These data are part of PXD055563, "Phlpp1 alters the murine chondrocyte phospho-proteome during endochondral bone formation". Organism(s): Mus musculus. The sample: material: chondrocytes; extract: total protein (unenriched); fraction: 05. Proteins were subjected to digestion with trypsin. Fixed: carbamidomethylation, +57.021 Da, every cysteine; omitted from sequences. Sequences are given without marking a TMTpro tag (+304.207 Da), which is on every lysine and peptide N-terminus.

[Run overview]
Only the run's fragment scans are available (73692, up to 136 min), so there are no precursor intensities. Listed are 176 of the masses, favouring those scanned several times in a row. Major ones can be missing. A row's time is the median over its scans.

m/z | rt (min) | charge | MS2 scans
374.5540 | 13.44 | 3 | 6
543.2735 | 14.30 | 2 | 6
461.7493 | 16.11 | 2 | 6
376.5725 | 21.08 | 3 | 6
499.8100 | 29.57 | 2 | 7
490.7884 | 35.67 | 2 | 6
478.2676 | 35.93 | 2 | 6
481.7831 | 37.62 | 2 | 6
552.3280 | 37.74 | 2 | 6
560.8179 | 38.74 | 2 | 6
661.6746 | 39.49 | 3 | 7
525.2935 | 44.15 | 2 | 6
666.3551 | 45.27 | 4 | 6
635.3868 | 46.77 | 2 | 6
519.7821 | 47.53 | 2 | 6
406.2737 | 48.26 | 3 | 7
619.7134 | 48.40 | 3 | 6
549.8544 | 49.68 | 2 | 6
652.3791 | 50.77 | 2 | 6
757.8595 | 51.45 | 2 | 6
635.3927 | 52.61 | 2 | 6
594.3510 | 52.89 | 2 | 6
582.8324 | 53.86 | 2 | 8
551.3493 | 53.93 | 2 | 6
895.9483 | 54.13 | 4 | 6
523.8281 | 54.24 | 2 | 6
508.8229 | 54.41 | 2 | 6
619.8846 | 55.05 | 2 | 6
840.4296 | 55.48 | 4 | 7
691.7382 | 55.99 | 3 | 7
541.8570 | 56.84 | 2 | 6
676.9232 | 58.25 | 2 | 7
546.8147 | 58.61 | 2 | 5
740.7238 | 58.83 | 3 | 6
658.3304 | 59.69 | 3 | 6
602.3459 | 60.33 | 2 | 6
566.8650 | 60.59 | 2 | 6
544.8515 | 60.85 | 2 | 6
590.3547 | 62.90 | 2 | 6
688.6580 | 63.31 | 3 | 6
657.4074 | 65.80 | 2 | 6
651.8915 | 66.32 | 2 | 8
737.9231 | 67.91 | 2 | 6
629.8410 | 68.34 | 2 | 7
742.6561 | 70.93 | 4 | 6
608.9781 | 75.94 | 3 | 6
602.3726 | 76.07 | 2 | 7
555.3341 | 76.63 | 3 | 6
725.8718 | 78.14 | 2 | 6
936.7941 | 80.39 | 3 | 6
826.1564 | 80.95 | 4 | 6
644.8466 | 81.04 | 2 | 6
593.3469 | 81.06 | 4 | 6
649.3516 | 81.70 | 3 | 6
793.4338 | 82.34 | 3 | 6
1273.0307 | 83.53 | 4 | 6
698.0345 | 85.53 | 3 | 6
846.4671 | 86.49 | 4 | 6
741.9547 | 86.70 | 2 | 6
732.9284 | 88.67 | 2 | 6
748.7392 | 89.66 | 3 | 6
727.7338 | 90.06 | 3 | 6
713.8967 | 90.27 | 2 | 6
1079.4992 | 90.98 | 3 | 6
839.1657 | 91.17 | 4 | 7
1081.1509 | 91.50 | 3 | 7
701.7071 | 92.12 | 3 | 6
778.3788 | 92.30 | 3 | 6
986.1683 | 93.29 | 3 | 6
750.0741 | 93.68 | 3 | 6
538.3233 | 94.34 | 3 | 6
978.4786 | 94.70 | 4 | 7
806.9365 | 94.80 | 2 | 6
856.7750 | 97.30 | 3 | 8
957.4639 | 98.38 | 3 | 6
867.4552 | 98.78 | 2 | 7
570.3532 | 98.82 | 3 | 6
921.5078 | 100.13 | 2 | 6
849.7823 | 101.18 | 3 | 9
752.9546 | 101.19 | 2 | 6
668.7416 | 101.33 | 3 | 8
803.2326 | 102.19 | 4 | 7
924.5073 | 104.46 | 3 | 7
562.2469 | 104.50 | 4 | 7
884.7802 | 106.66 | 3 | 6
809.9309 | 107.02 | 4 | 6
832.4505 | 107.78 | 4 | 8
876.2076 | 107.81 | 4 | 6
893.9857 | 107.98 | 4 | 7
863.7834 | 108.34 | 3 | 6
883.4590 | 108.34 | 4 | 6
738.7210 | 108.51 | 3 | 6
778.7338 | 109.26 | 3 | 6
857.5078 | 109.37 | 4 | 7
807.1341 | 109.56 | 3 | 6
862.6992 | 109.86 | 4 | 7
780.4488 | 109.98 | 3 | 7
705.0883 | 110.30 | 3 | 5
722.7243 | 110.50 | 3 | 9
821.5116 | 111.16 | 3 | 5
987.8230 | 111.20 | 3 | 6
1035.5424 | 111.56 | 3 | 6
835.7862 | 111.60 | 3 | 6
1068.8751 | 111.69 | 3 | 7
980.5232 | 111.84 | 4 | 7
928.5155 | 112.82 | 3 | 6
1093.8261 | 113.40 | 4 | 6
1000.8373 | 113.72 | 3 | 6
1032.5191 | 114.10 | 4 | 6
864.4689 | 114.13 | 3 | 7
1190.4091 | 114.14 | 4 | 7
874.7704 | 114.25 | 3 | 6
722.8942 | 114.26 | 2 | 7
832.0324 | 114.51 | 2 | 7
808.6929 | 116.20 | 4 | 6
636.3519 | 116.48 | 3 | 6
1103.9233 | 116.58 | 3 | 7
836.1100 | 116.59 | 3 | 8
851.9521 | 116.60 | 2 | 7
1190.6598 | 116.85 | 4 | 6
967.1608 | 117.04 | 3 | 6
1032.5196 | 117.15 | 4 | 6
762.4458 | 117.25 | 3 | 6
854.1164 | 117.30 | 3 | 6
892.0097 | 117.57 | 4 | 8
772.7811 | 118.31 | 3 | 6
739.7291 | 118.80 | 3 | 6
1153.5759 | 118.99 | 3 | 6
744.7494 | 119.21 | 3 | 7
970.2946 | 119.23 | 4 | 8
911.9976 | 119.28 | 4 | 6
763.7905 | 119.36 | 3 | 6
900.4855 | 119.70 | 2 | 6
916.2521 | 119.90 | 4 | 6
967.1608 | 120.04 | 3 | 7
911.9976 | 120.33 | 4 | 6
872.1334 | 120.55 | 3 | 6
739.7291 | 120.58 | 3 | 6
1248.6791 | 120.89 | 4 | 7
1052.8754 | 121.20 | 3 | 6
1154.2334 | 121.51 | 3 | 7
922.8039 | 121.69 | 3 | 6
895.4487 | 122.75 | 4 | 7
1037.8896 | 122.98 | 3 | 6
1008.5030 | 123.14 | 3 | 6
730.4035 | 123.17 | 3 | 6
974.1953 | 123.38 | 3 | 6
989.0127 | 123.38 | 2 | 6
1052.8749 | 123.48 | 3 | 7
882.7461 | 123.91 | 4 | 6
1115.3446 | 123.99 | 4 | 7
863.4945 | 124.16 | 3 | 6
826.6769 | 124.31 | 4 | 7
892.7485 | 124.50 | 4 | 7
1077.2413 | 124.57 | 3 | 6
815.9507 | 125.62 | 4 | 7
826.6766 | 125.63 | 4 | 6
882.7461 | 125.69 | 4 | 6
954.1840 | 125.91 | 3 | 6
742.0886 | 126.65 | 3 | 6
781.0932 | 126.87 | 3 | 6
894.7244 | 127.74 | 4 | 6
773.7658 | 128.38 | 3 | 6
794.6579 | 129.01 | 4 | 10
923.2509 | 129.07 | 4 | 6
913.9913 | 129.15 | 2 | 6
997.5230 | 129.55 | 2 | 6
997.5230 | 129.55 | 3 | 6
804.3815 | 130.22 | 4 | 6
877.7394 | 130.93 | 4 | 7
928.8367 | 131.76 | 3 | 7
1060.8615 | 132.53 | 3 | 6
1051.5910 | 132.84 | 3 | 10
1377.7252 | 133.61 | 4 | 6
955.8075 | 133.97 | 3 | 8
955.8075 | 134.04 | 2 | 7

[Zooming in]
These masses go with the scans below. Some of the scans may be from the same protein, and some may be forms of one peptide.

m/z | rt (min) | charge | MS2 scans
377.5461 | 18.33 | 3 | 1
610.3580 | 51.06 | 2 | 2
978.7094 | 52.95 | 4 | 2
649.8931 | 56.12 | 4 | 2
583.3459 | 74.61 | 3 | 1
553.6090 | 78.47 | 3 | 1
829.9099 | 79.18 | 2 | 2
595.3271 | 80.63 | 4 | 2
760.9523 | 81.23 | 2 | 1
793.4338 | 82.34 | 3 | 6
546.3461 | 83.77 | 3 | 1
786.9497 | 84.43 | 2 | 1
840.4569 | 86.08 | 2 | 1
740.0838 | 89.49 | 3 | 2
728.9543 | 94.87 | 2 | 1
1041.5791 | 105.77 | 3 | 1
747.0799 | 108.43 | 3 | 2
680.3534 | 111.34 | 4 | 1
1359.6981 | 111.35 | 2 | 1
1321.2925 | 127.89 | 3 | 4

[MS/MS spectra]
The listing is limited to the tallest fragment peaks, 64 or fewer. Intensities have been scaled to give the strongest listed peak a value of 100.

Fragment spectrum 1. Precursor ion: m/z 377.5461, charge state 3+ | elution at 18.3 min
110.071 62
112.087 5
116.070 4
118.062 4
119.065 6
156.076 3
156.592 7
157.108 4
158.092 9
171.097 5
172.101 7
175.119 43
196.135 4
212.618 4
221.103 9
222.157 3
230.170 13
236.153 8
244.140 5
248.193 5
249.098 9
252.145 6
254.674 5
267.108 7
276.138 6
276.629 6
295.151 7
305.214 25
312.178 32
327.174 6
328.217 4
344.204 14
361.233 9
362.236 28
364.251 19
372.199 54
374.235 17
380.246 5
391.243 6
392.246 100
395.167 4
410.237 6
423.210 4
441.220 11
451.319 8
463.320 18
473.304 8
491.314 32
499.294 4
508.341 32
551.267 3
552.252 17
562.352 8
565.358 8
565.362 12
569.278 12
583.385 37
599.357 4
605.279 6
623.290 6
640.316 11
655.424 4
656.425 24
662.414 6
Annotated peaks: y1 +R = 175.12 | y2 +H = 312.18 | y2 2+ = 156.59 | y3 +E = 441.22 | y4 +Q = 569.28 | y5 +A = 640.32 | b1 +S = 392.25 | b2 +V = 491.31 | b3 +A = 562.35 | y1-H2O = 157.11 | y1-NH3 = 158.09 | y2-NH3 = 295.15 | y3-H2O = 423.21 | y4-H2O = 551.27 | y4-NH3 = 552.25 | y4-H2O 2+ = 276.14 | y4-NH3 2+ = 276.63 | y5-NH3 = 623.29 | b2-H2O = 473.30 | a1 = 364.25 | a2 = 463.32 | internal EH-H2O = 249.10 | internal EH = 267.11 | internal QEH = 395.17 | imm(H) = 110.07 | imm(R-NH3) = 112.09 | whole tag = 305.21
Sequences that fit:
* SVAQEHR (firm)

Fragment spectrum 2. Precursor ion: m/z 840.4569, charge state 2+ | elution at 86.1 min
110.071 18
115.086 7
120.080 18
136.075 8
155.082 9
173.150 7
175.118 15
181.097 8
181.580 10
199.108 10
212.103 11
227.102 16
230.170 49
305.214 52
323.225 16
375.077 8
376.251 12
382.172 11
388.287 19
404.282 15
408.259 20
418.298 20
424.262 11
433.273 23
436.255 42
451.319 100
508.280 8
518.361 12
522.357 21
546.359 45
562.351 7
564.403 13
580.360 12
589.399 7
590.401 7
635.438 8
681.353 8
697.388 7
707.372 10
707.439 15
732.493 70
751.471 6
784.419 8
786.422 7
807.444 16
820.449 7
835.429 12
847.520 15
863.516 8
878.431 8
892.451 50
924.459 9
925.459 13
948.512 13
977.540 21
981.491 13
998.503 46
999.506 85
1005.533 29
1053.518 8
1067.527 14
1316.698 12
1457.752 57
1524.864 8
Annotated peaks: none made
Sequences that fit: unknown

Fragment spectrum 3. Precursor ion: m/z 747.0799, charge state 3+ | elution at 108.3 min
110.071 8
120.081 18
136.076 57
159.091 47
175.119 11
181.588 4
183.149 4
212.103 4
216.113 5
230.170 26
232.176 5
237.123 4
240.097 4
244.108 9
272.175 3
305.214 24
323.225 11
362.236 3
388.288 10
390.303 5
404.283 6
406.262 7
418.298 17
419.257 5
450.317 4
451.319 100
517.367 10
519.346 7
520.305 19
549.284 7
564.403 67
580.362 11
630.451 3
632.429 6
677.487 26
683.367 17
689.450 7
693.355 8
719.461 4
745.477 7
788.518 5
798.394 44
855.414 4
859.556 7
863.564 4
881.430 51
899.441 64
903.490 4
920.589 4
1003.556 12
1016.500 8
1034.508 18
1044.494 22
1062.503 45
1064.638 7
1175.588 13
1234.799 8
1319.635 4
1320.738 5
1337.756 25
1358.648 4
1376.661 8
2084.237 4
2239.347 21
Annotated peaks: y1 +K = 451.32 | y2 +I = 564.40 | y3 +L = 677.49 | y4 +W = 863.56 | y5 +G = 920.59 | y7 +GS = 1064.64 | b1 +G = 362.24 | b2 +G = 419.26 | b3 +T = 520.31 | b4 +Y = 683.37 | b5 +D = 798.39 | b6 +T = 899.44 | b7 +Y = 1062.50 | b8 +I = 1175.59 | b10 +GS = 1319.64 | b11 +G = 1376.66 | y8-H2O 2+ = 580.36 | b6-H2O = 881.43 | b7-H2O = 1044.49 | b11-H2O = 1358.65 | a7 = 1034.51 | internal GW-CO = 216.11 | internal GW = 244.11 | imm(Y) = 136.08 | imm(W) = 159.09 | whole tag = 305.21
Sequences that fit:
* GGTYDTYIGSGWLIK (firm)

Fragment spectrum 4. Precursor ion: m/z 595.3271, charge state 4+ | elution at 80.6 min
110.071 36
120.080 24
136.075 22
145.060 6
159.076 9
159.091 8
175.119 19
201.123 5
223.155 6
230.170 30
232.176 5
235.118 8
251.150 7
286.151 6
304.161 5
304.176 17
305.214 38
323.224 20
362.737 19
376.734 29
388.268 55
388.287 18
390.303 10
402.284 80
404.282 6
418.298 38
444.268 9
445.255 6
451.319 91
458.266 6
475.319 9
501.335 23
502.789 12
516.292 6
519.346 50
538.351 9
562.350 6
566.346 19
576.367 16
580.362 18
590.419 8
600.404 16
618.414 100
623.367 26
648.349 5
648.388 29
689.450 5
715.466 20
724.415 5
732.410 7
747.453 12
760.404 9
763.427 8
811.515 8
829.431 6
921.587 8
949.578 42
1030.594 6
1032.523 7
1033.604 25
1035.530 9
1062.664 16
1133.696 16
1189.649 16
Annotated peaks: y1 +K = 451.32 | y2 +D = 566.35 | y3 +G = 623.37 | y4 +T = 724.42 | b1 +I = 418.30 | b2 +T = 519.35 | b3 +V = 618.41 | b4 +P = 715.47 | b6 +PH = 949.58 | b7 +L = 1062.66 | b8 +A = 1133.70 | y5-H2O = 763.43 | b2-H2O = 501.34 | b3-H2O = 600.40 | a1 = 390.30 | a3 = 590.42 | a6 = 921.59 | p 2+ = 1189.65 | internal GT = 159.08 | internal TV = 201.12 | internal HL-CO = 223.16 | internal PH = 235.12 | internal HL = 251.15 | internal PPHL = 445.26 | internal PPHLA = 516.29 | imm(H) = 110.07 | imm(Y) = 136.08 | whole tag = 305.21
Sequences that fit:
* ITVPPHLAYGEN(+0.98)GTGDK (good)

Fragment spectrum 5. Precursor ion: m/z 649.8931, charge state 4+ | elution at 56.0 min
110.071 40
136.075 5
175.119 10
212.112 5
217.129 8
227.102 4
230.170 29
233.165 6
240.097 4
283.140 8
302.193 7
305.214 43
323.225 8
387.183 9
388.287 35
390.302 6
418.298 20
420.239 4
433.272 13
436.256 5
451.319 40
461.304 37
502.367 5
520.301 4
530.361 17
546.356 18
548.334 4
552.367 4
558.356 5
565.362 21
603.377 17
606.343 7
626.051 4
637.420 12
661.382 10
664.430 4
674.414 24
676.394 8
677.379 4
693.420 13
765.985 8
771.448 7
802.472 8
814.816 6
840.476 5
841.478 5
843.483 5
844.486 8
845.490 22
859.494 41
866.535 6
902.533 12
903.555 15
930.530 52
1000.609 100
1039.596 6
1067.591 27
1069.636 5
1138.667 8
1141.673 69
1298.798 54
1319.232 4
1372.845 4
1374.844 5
Annotated peaks: y1 +K = 451.32 | y2 +N = 565.36 | y3 +Q = 693.42 | y5 +PL = 903.56 | y6 +P = 1000.61 | b1 +L = 418.30 | b2 +Q = 546.36 | b3 +G = 603.38 | b4 +A = 674.41 | b5 +Q = 802.47 | b6 +G = 859.49 | b7 +A = 930.53 | b8 +H = 1067.59 | y2-NH3 = 548.33 | y3-NH3 = 676.39 | b6-H2O = 841.48 | a1 = 390.30 | a7 = 902.53 | a8 = 1039.60 | internal PPLQ = 436.26 | internal PK-CO = 502.37 | internal PK = 530.36 | imm(H) = 110.07 | whole tag = 305.21
Sequences that fit:
* LQGAQGAHPKPPLQNK (firm)

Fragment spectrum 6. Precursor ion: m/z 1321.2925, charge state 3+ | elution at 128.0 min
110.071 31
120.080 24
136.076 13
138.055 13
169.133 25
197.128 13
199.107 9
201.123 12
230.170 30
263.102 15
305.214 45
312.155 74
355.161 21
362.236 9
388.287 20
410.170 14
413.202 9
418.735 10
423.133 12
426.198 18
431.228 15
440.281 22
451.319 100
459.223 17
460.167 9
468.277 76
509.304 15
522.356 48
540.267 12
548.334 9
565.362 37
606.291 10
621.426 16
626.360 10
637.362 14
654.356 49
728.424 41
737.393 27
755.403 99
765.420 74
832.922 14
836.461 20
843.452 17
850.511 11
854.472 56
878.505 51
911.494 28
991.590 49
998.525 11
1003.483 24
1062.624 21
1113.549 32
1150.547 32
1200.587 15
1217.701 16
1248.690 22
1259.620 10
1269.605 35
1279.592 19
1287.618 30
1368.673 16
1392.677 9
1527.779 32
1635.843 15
Annotated peaks: y1 +K = 451.32 | y2 +N = 565.36 | y3 +Y = 728.42 | y4 +D = 843.45 | y5 +C = 1003.48 | y6 +F = 1150.55 | y7 +E = 1279.59 | y8 +L = 1392.68 | b1 +Y = 468.28 | b2 +W = 654.36 | b3 +T = 755.40 | b4 +V = 854.47 | b5 +G = 911.49 | b6 +S = 998.53 | b7 +D = 1113.55 | b8 +S = 1200.59 | b9 +S = 1287.62 | y2-NH3 = 548.33 | b3-H2O = 737.39 | b4-H2O = 836.46 | b9-H2O = 1269.61 | b10-H2O = 1368.67 | a1 = 440.28 | a2 = 626.36 | a9 = 1259.62 | internal PV-CO = 169.13 | internal PV = 197.13 | internal TP = 199.11 | internal TV = 201.12 | internal DF = 263.10 | internal PVD = 312.16 | internal DFF = 410.17 | internal DTPV = 413.20 | internal FCD = 423.13 | internal PVDF = 459.22 | internal PVDFF = 606.29 | imm(F) = 120.08 | imm(Y) = 136.08 | whole tag = 305.21
Sequences that fit:
* YWTVGSDSSVTSSSDTPVDFFLEFCDYNK (firm)

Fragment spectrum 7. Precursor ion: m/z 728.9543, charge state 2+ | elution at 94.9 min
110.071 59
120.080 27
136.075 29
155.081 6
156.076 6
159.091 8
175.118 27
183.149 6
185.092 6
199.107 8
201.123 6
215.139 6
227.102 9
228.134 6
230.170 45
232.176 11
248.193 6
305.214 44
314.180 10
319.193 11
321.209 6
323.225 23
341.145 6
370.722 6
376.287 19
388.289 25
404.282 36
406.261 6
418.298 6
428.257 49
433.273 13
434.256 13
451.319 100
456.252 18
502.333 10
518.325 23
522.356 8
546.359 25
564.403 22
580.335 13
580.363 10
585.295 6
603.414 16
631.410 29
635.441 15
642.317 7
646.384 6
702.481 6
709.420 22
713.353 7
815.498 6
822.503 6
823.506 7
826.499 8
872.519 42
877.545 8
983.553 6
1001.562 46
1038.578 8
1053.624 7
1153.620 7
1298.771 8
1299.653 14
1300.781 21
Annotated peaks: y1 +K = 451.32 | y2 +E = 580.36 | y4 +VF = 826.50 | y6 +NL = 1053.62 | b1 +V = 404.28 | b2 +N = 518.33 | b3 +L = 631.41 | b5 +VF = 877.55 | y3-H2O = 709.42 | a1 = 376.29 | a3 = 603.41 | imm(F) = 120.08 | whole tag = 305.21
Sequences that fit:
* VNLVFEK (good)

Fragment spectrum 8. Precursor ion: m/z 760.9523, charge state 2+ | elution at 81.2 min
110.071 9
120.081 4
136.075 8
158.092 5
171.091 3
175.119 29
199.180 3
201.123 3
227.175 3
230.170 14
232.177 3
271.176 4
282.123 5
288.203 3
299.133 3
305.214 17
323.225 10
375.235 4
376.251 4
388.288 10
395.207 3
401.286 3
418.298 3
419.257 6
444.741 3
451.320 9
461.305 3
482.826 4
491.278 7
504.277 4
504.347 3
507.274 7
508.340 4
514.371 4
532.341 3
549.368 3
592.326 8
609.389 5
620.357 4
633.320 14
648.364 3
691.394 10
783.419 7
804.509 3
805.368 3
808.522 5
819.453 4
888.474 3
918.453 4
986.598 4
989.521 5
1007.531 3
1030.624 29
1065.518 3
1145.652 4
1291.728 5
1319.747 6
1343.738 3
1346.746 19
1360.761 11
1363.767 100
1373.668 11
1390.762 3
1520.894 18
Annotated peaks: y1 +R = 175.12 | y2 +L = 288.20 | y3 +L = 401.29 | y4 +I = 514.37 | y9 = 1030.62 | y10 +D = 1145.65 | b1 +A = 376.25 | b2 +D = 491.28 | b3 +T = 592.33 | b4 +V = 691.39 | b5 +Q = 819.45 | b7 +ST = 1007.53 | y1-NH3 = 158.09 | y2-NH3 = 271.18 | b6-H2O = 888.47 | b7-H2O = 989.52 | p = 1520.89 | whole tag = 305.21
Sequences that fit:
* ADTVQSTILLR (firm)

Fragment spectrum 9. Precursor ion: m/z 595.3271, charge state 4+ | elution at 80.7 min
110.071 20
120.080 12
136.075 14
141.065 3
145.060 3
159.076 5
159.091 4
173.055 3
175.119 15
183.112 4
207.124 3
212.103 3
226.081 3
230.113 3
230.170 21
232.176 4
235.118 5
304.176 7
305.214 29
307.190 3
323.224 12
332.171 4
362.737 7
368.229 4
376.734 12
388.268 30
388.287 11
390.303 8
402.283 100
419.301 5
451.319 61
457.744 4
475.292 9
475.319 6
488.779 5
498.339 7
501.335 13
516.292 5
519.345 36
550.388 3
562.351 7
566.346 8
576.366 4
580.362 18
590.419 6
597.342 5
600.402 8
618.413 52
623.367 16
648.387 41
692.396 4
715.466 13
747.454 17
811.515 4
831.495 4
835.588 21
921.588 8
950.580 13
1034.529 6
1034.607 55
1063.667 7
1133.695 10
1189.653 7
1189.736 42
The same precursor as scan 4 and at about the same time. The peaks in common include scan 4's b2, b3, b4, b8, y1, y2 and y3.
Annotated peaks: y1 +K = 451.32 | y2 +D = 566.35 | y3 +G = 623.37 | b2 +IT = 519.35 | b3 +V = 618.41 | b4 +P = 715.47 | b6 2+ +PH = 475.29 | b8 +LA = 1133.70 | b2-H2O = 501.34 | b3-H2O = 600.40 | a1 = 390.30 | a3 = 590.42 | internal PPH = 332.17 | internal PPHLA = 516.29 | imm(H) = 110.07 | imm(Y) = 136.08 | whole tag = 305.21
Sequences that fit:
* ITVPPHLAYGEN(+0.98)GTGDK (good)

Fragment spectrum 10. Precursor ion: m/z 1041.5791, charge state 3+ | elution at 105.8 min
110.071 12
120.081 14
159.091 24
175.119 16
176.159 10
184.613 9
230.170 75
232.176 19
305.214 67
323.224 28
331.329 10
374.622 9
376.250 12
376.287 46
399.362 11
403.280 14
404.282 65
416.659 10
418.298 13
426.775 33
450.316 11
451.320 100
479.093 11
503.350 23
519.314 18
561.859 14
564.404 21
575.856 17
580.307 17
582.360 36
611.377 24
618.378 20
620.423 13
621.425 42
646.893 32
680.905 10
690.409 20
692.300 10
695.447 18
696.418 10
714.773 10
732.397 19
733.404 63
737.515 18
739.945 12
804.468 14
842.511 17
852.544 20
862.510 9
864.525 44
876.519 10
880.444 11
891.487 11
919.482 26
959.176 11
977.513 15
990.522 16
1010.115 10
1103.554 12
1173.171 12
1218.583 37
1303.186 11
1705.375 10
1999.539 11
Annotated peaks: y1 +K = 451.32 | y2 +M = 582.36 | y3 +L = 695.45 | y4 +F = 842.51 | b1 +K = 737.52 | b2 +N(+0.98) = 852.54 | b2 2+ = 426.78 | b4 2+ +GQ = 519.31 | b5 2+ +L = 575.86 | b6 2+ +A = 611.38 | b7 2+ +A = 646.89 | b8 2+ +S = 690.41 | b9 2+ +V = 739.95 | b10 2+ +E = 804.47 | imm(F) = 120.08 | whole tag = 305.21
Sequences that fit:
* KN(+0.98)GQLAASVETAGDSELFLMK (firm)

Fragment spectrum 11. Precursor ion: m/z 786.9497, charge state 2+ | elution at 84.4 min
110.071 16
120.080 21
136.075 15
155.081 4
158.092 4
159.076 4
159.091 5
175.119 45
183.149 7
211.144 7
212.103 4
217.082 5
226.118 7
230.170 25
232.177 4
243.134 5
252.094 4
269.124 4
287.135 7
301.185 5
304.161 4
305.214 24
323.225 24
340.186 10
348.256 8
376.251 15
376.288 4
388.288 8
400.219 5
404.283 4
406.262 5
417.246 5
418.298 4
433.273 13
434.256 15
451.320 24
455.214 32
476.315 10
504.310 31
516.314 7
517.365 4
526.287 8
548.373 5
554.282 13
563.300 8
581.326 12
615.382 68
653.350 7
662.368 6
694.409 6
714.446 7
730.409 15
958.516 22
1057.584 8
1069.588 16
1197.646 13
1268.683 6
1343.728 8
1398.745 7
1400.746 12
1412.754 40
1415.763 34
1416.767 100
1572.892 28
Annotated peaks: y1 +R = 175.12 | y2 +E = 304.16 | y3 +I = 417.25 | y4 +V = 516.31 | y5 +V = 615.38 | y6 +D = 730.41 | y9 +PLE = 1069.59 | y11 +GA = 1197.65 | b1 +A = 376.25 | b2 +G = 433.27 | b3 +A = 504.31 | b5 +PL = 714.45 | b7 +ED = 958.52 | b8 +V = 1057.58 | y1-NH3 = 158.09 | y2-NH3 = 287.14 | y3-NH3 = 400.22 | y9-H2O 2+ = 526.29 | a1 = 348.26 | a3 = 476.32 | p = 1572.89 | internal GAP = 226.12 | internal PLE = 340.19 | internal PLED = 455.21 | internal PLEDV = 554.28 | internal PLEDVV = 653.35 | whole tag = 305.21
Sequences that fit:
* AGAPLEDVVIER (firm)

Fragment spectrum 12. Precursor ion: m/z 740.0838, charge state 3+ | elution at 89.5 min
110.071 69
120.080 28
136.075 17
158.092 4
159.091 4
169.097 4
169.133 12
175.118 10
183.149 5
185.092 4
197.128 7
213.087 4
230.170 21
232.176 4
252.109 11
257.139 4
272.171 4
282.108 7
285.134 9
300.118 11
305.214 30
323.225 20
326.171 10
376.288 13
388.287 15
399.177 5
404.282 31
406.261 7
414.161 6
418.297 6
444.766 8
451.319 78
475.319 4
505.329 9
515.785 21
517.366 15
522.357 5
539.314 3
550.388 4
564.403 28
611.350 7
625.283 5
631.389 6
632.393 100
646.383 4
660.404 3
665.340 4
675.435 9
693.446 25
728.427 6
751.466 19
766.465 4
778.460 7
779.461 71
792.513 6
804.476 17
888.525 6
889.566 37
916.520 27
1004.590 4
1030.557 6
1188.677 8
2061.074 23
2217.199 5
Annotated peaks: y1 +K = 451.32 | y2 +I = 564.40 | y3 +E = 693.45 | y4 +V = 792.51 | y5 +P = 889.57 | y6 +D = 1004.59 | y8 +PS = 1188.68 | b1 +V = 404.28 | b2 +I = 517.37 | b3 +D = 632.39 | b4 +F = 779.46 | b5 +H = 916.52 | b6 +N = 1030.56 | b6 2+ = 515.79 | b9 2+ +PSD = 665.34 | y3-H2O = 675.44 | a1 = 376.29 | a4 = 751.47 | a5 = 888.53 | internal PV-CO = 169.13 | internal PS = 185.09 | internal PV = 197.13 | internal DP = 213.09 | internal HN = 252.11 | internal FH-CO = 257.14 | internal PSD-H2O = 282.11 | internal FH = 285.13 | internal PSD = 300.12 | internal PVE = 326.17 | internal FHN = 399.18 | internal NPSD = 414.16 | internal PSDPVE = 625.28 | imm(H) = 110.07 | imm(F) = 120.08 | whole tag = 305.21
Sequences that fit:
* VIDFHNPSDPVEIK (firm)

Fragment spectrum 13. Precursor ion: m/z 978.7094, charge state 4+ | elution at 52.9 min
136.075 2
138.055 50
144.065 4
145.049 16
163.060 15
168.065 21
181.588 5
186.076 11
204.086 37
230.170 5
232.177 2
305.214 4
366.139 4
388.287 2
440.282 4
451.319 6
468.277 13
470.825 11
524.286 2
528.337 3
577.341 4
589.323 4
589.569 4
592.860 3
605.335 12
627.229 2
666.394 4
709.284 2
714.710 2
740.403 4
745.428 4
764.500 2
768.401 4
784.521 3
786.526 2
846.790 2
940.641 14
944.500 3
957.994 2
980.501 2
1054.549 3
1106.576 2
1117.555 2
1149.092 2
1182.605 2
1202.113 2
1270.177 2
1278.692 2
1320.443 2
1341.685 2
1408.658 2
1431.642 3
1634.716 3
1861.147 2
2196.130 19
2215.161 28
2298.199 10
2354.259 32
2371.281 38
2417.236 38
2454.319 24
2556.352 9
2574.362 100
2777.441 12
Annotated peaks: y1 +K = 451.32 | y3 +GK = 940.64 | y3 2+ = 470.83 | y4 2+ +D = 528.34 | y5 2+ +E = 592.86 | y6 2+ +F = 666.39 | y8 2+ +GT = 745.43 | b1 +Y = 468.28 | b2 +H = 605.34 | b3 +Y = 768.40 | b9 = 1431.64 | a1 = 440.28 | a2 = 577.34 | a3 = 740.40 | HexNAc fragment oxonium = 138.06 | HexNAc fragment oxonium = 144.07 | HexNAc-2H2O oxonium = 168.07 | HexNAc-H2O oxonium = 186.08 | HexNAc oxonium = 204.09 | HexHexNAc oxonium = 366.14 | Y3 3+ = 980.50 | Y0 = 2371.28 | Y1 = 2574.36 | Y2 = 2777.44 | imm(Y) = 136.08 | whole tag = 305.21
Sequences that fit:
* YHYN(+1540.53)GTFEDGKK (good)

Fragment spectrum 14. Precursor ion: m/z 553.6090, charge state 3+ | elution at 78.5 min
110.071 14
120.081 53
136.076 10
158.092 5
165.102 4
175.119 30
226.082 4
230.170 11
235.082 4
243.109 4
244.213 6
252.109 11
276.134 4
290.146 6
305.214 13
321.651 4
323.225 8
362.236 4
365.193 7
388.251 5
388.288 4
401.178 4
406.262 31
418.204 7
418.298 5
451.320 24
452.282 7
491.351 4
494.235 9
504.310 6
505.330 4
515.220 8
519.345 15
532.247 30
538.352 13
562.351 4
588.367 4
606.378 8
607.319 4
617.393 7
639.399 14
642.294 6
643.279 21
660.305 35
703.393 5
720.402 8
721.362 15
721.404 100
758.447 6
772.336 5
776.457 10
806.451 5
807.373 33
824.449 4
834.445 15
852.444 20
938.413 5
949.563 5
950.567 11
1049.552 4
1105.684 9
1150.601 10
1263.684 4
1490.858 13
Annotated peaks: y1 +R = 175.12 | y2 +D = 290.15 | y3 +Q = 418.20 | y4 +N = 532.25 | y5 +Q = 660.31 | y6 +F = 807.37 | y7 +M = 938.41 | b1 +T = 406.26 | b2 +I = 519.35 | b3 +S = 606.38 | b4 +D = 721.40 | b5 +M = 852.44 | y1-NH3 = 158.09 | y3-NH3 = 401.18 | y4-NH3 = 515.22 | y5-H2O = 642.29 | y5-NH3 = 643.28 | y5-H2O 2+ = 321.65 | b3-H2O = 588.37 | b4-H2O = 703.39 | a2 = 491.35 | a5 = 824.45 | internal QN = 243.11 | internal FQ = 276.13 | imm(F) = 120.08 | whole tag = 305.21
Sequences that fit:
* TISDMFQNQDR (firm)

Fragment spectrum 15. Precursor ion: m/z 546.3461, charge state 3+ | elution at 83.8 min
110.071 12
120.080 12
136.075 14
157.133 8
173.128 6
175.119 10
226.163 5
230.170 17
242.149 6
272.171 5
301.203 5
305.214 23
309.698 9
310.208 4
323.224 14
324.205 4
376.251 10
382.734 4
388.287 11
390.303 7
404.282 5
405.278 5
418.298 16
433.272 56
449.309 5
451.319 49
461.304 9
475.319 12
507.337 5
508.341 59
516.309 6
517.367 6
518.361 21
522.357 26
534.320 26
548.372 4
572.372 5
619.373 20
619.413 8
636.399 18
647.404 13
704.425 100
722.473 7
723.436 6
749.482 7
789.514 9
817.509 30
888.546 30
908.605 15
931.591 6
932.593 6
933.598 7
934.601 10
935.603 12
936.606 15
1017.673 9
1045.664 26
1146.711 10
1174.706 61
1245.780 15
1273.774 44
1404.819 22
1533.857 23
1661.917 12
Annotated peaks: y1 +K = 451.32 | y1 2+ = 226.16 | y2 +G = 508.34 | y3 +Q = 636.40 | y4 +L = 749.48 | y6 +LA = 933.60 | b1 +Q = 433.27 | b2 +T = 534.32 | b3 +I = 647.40 | b4 +G = 704.43 | b5 +L = 817.51 | b6 +A = 888.55 | y3-NH3 = 619.37 | b2-H2O = 516.31 | a1 = 405.28 | a3 = 619.41 | a5 = 789.51 | internal LQ = 242.15 | whole tag = 305.21
Sequences that fit:
* QTIGLALQGK (firm)

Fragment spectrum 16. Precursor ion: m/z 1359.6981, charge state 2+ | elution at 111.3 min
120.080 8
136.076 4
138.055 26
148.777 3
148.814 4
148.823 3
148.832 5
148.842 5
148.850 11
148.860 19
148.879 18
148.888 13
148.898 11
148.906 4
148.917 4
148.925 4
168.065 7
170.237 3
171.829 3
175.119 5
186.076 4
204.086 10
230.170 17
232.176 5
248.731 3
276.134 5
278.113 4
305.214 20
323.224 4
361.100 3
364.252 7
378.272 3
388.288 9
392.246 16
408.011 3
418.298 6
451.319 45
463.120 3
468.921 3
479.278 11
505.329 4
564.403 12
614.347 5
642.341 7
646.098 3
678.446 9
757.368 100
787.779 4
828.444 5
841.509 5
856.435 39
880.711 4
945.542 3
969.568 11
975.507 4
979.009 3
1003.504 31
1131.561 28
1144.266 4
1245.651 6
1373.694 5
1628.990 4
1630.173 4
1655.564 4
Annotated peaks: y1 +K = 451.32 | y2 +I = 564.40 | y3 +N = 678.45 | y4 +Y = 841.51 | y6 +GA = 969.57 | b1 +S = 392.25 | b2 +S = 479.28 | b3 +Y = 642.34 | b4 +D = 757.37 | b5 +V = 856.44 | b6 +F = 1003.50 | b7 +Q = 1131.56 | b9 +LE = 1373.69 | a1 = 364.25 | a3 = 614.35 | a5 = 828.44 | a6 = 975.51 | internal FQ = 276.13 | internal YN = 278.11 | imm(F) = 120.08 | imm(Y) = 136.08 | whole tag = 305.21
Sequences that fit:
* SSYDVFQLEFNDGAYNIK (firm)

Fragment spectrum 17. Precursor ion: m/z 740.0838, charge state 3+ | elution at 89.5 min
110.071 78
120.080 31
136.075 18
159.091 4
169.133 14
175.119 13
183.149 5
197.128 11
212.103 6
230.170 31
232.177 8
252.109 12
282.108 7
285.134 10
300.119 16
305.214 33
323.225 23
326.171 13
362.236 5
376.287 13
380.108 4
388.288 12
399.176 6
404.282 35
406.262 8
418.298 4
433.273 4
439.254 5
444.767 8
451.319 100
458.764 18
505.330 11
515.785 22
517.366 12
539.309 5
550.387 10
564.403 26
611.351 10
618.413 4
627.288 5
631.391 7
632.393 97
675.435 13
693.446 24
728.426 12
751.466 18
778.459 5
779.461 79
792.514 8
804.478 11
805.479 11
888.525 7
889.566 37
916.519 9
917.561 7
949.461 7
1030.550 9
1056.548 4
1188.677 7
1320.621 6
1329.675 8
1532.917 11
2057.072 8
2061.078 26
Same precursor as scan 12 and at about the same time. Recurring here: scan 12's b5, b6 2+, y1, y2, y3, y4, y5 and y8.
Annotated peaks: y1 +K = 451.32 | y2 +I = 564.40 | y3 +E = 693.45 | y4 +V = 792.51 | y5 +P = 889.57 | y8 +PSD = 1188.68 | b1 +V = 404.28 | b2 +I = 517.37 | b3 +D = 632.39 | b4 +F = 779.46 | b5 +H = 916.52 | b5 2+ = 458.76 | b6 2+ +N = 515.79 | b9 +PSD = 1329.68 | y3-H2O = 675.44 | a1 = 376.29 | a4 = 751.47 | a5 = 888.53 | internal PV-CO = 169.13 | internal PV = 197.13 | internal NP = 212.10 | internal HN = 252.11 | internal PSD-H2O = 282.11 | internal FH = 285.13 | internal PSD = 300.12 | internal PVE = 326.17 | internal FHN = 399.18 | internal PVEI = 439.25 | imm(H) = 110.07 | imm(F) = 120.08 | whole tag = 305.21
Sequences that fit:
* VIDFHNPSDPVEIK (firm)

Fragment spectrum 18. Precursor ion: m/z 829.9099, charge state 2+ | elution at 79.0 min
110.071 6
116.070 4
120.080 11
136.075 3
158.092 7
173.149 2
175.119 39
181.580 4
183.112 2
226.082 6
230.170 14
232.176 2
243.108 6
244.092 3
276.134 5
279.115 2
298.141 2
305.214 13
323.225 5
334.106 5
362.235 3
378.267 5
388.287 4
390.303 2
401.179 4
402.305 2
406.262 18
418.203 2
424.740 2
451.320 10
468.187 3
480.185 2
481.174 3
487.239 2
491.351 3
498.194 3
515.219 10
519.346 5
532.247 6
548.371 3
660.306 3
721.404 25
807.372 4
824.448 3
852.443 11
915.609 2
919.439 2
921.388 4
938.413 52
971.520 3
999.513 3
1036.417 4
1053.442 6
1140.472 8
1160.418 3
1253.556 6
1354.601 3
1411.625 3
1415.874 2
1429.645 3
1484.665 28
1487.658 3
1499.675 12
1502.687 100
The same neutral mass as scan 14, in a different charge state. The peaks in common include that scan's b4, b5, y1, y3, y4, y5, y6 and y7.
Annotated peaks: y1 +R = 175.12 | y3 +QD = 418.20 | y4 +N = 532.25 | y5 +Q = 660.31 | y6 +F = 807.37 | y7 +M = 938.41 | y8 +D = 1053.44 | y9 +S = 1140.47 | y10 +I = 1253.56 | b1 +T = 406.26 | b2 +I = 519.35 | b4 +SD = 721.40 | b5 +M = 852.44 | b6 +F = 999.51 | y1-NH3 = 158.09 | y3-NH3 = 401.18 | y4-NH3 = 515.22 | y7-NH3 = 921.39 | y8-NH3 = 1036.42 | a1 = 378.27 | a2 = 491.35 | a5 = 824.45 | a6 = 971.52 | internal QN = 243.11 | internal QD = 244.09 | internal FQ = 276.13 | internal MF = 279.12 | internal SDM = 334.11 | internal SDMF = 481.17 | imm(F) = 120.08 | whole tag = 305.21
Sequences that fit:
* TISDMFQNQDR (firm)

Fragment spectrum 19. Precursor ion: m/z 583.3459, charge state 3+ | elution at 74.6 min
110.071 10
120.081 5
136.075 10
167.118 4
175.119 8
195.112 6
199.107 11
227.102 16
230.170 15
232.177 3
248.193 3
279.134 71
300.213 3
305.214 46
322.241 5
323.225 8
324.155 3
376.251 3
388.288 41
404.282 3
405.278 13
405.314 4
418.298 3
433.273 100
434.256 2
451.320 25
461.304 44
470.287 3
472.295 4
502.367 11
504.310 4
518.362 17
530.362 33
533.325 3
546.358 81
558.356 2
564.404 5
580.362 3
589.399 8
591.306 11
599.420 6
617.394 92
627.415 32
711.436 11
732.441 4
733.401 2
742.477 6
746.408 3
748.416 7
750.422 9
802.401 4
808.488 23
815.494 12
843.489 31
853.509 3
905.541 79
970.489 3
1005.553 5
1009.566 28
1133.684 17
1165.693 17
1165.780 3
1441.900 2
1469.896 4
Annotated peaks: y2 +PY = 279.13 | y3 +K = 711.44 | y4 +P = 808.49 | y5 +P = 905.54 | b1 +Q = 433.27 | b2 +I = 546.36 | b3 +A = 617.39 | b5 +PE = 843.49 | b8 +PPK = 1469.90 | a1 = 405.28 | a2 = 518.36 | a3 = 589.40 | a5 = 815.49 | a8 = 1441.90 | internal PP-CO = 167.12 | internal PP = 195.11 | internal PE-CO = 199.11 | internal PE = 227.10 | internal PEP = 324.16 | internal PK-CO = 502.37 | internal PK = 530.36 | internal PPK = 627.42 | internal PEPPK = 853.51 | imm(Y) = 136.08 | whole tag = 305.21
Sequences that fit:
* QIAPEPPKPY (firm)

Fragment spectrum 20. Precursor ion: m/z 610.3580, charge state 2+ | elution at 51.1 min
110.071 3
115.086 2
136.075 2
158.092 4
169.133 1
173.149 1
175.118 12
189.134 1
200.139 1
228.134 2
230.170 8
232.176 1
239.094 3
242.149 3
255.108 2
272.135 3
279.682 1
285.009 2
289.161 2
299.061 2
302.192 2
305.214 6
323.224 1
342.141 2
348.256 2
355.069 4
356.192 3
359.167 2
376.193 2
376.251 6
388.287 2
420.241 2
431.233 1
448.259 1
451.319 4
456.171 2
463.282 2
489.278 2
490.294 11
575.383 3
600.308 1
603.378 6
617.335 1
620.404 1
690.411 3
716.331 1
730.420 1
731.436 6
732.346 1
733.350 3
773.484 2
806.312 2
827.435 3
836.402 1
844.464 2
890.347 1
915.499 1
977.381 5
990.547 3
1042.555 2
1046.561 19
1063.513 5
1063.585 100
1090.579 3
Annotated peaks: y1 +R = 175.12 | y2 +N = 289.16 | y3 +S = 376.19 | y4 +L = 489.28 | y5 +Q = 617.34 | y6 +L = 730.42 | y7 +N = 844.46 | b1 +A = 376.25 | b2 +N = 490.29 | b3 +L = 603.38 | b4 +Q = 731.44 | y1-NH3 = 158.09 | y2-NH3 = 272.14 | y3-NH3 = 359.17 | y5-NH3 = 600.31 | y7-NH3 = 827.44 | a1 = 348.26 | a3 = 575.38 | internal NLQ = 356.19 | whole tag = 305.21
Sequences that fit:
* ANLQLSNR (firm)

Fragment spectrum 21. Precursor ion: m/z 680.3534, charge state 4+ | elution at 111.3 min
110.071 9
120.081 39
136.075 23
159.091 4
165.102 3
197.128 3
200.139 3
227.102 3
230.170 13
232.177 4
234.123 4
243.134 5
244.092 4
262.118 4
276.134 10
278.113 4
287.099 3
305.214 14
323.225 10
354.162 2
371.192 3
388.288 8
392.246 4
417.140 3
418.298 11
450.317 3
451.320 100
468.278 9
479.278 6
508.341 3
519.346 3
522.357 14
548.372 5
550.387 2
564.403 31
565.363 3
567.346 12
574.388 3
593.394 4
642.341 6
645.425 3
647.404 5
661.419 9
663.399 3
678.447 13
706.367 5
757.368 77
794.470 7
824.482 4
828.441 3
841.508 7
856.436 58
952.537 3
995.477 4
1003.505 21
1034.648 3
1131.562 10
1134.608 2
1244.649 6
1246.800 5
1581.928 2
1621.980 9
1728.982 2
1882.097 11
The same neutral mass as scan 16, in a different charge state and at about the same time. Shared peaks include scan 16's b4, b5, b6, b7, y1, y2, y3 and y4.
Annotated peaks: y1 +K = 451.32 | y2 +I = 564.40 | y3 +N = 678.45 | y4 +Y = 841.51 | b1 +S = 392.25 | b2 +S = 479.28 | b3 +Y = 642.34 | b4 +D = 757.37 | b5 +V = 856.44 | b6 +F = 1003.51 | b7 +Q = 1131.56 | b8 +L = 1244.65 | y3-NH3 = 661.42 | y4-NH3 = 824.48 | y6-NH3 = 952.54 | a5 = 828.44 | internal FN-CO = 234.12 | internal LE = 243.13 | internal DGA = 244.09 | internal FN = 262.12 | internal FQ = 276.13 | internal YN = 278.11 | internal NDG = 287.10 | internal QLE = 371.19 | imm(F) = 120.08 | imm(Y) = 136.08 | whole tag = 305.21
Sequences that fit:
* SSYDVFQLEFNDGAYNIK (firm)

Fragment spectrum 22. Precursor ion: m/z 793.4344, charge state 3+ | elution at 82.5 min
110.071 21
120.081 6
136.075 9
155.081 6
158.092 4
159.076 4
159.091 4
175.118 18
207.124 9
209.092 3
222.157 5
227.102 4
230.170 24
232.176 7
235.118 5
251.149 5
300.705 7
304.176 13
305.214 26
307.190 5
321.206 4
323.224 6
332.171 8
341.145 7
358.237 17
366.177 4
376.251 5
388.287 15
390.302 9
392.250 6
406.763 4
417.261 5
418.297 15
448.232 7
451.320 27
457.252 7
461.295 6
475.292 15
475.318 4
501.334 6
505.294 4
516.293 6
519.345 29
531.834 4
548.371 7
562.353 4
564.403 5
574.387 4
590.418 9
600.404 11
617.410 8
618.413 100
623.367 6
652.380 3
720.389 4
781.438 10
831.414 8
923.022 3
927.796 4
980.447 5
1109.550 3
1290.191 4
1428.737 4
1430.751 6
The same neutral mass as scan 4, in a different charge state, but 2 min later. Recurring here: that scan's b1, b2, b3, y1 and y3.
Annotated peaks: y1 +K = 451.32 | y3 +GD = 623.37 | y5 +GT = 781.44 | b1 +I = 418.30 | b2 +T = 519.35 | b3 +V = 618.41 | b6 2+ +PPH = 475.29 | b7 2+ +L = 531.83 | b2-H2O = 501.33 | b3-H2O = 600.40 | a1 = 390.30 | a3 = 590.42 | internal GT = 159.08 | internal PH-CO = 207.12 | internal PH = 235.12 | internal HL = 251.15 | internal PPH = 332.17 | internal PPHLA = 516.29 | imm(H) = 110.07 | imm(Y) = 136.08 | whole tag = 305.21
Sequences that fit:
* ITVPPHLAYGEN(+0.98)GTGDK (good)

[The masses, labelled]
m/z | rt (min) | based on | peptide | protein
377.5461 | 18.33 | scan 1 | SVAQEHR | Cgnl1
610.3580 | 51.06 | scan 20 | ANLQLSNR | Cgnl1
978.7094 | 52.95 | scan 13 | YHYN(+1540.53)GTFEDGKK | Fkbp10
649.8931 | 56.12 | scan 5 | LQGAQGAHPKPPLQNK | Cgnl1
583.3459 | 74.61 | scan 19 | QIAPEPPKPY | Srrm2
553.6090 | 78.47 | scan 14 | TISDMFQNQDR | Fkbp10
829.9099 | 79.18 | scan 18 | TISDMFQNQDR | Fkbp10
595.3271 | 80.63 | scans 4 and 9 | ITVPPHLAYGEN(+0.98)GTGDK | Fkbp10
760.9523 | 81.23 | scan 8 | ADTVQSTILLR | Fkbp10
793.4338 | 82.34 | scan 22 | ITVPPHLAYGEN(+0.98)GTGDK | Fkbp10
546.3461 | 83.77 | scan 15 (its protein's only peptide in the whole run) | QTIGLALQGK | Ddx10 (rests on one peptide)
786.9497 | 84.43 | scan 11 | AGAPLEDVVIER | Fkbp10
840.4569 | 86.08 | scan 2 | unassigned | -
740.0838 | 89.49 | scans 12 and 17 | VIDFHNPSDPVEIK | Fkbp10
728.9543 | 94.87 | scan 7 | VNLVFEK | Cgnl1
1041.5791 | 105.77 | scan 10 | KN(+0.98)GQLAASVETAGDSELFLMK | Fscn1
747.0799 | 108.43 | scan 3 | GGTYDTYIGSGWLIK | Fkbp10
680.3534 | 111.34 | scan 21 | SSYDVFQLEFNDGAYNIK | Fscn1
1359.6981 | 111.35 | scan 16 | SSYDVFQLEFNDGAYNIK | Fscn1
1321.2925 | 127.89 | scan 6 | YWTVGSDSSVTSSSDTPVDFFLEFCDYNK | Fscn1

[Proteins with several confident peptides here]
- Scans 1, 5, 7 and 20: 4 peptides of Cingulin-like protein 1 (Cgnl1, Q6AW69). These scans cover residues 430-436, 448-463, 574-580 and 1166-1173 of its 1297 residues.
- Scans 3, 4, 8, 9, 11, 12, 13, 14, 17, 18 and 22: 7 peptides of Peptidyl-prolyl cis-trans isomerase FKBP10 (Fkbp10, Q61576). These scans cover residues 36-47, 66-77, 152-162, 197-211, 340-356, 369-382 and 545-555 of its 581 residues.
- Scans 6, 10, 16 and 21: 3 peptides of Fascin (Fscn1, Q61553). These scans cover residues 359-379, 409-426 and 432-460 of its 493 residues.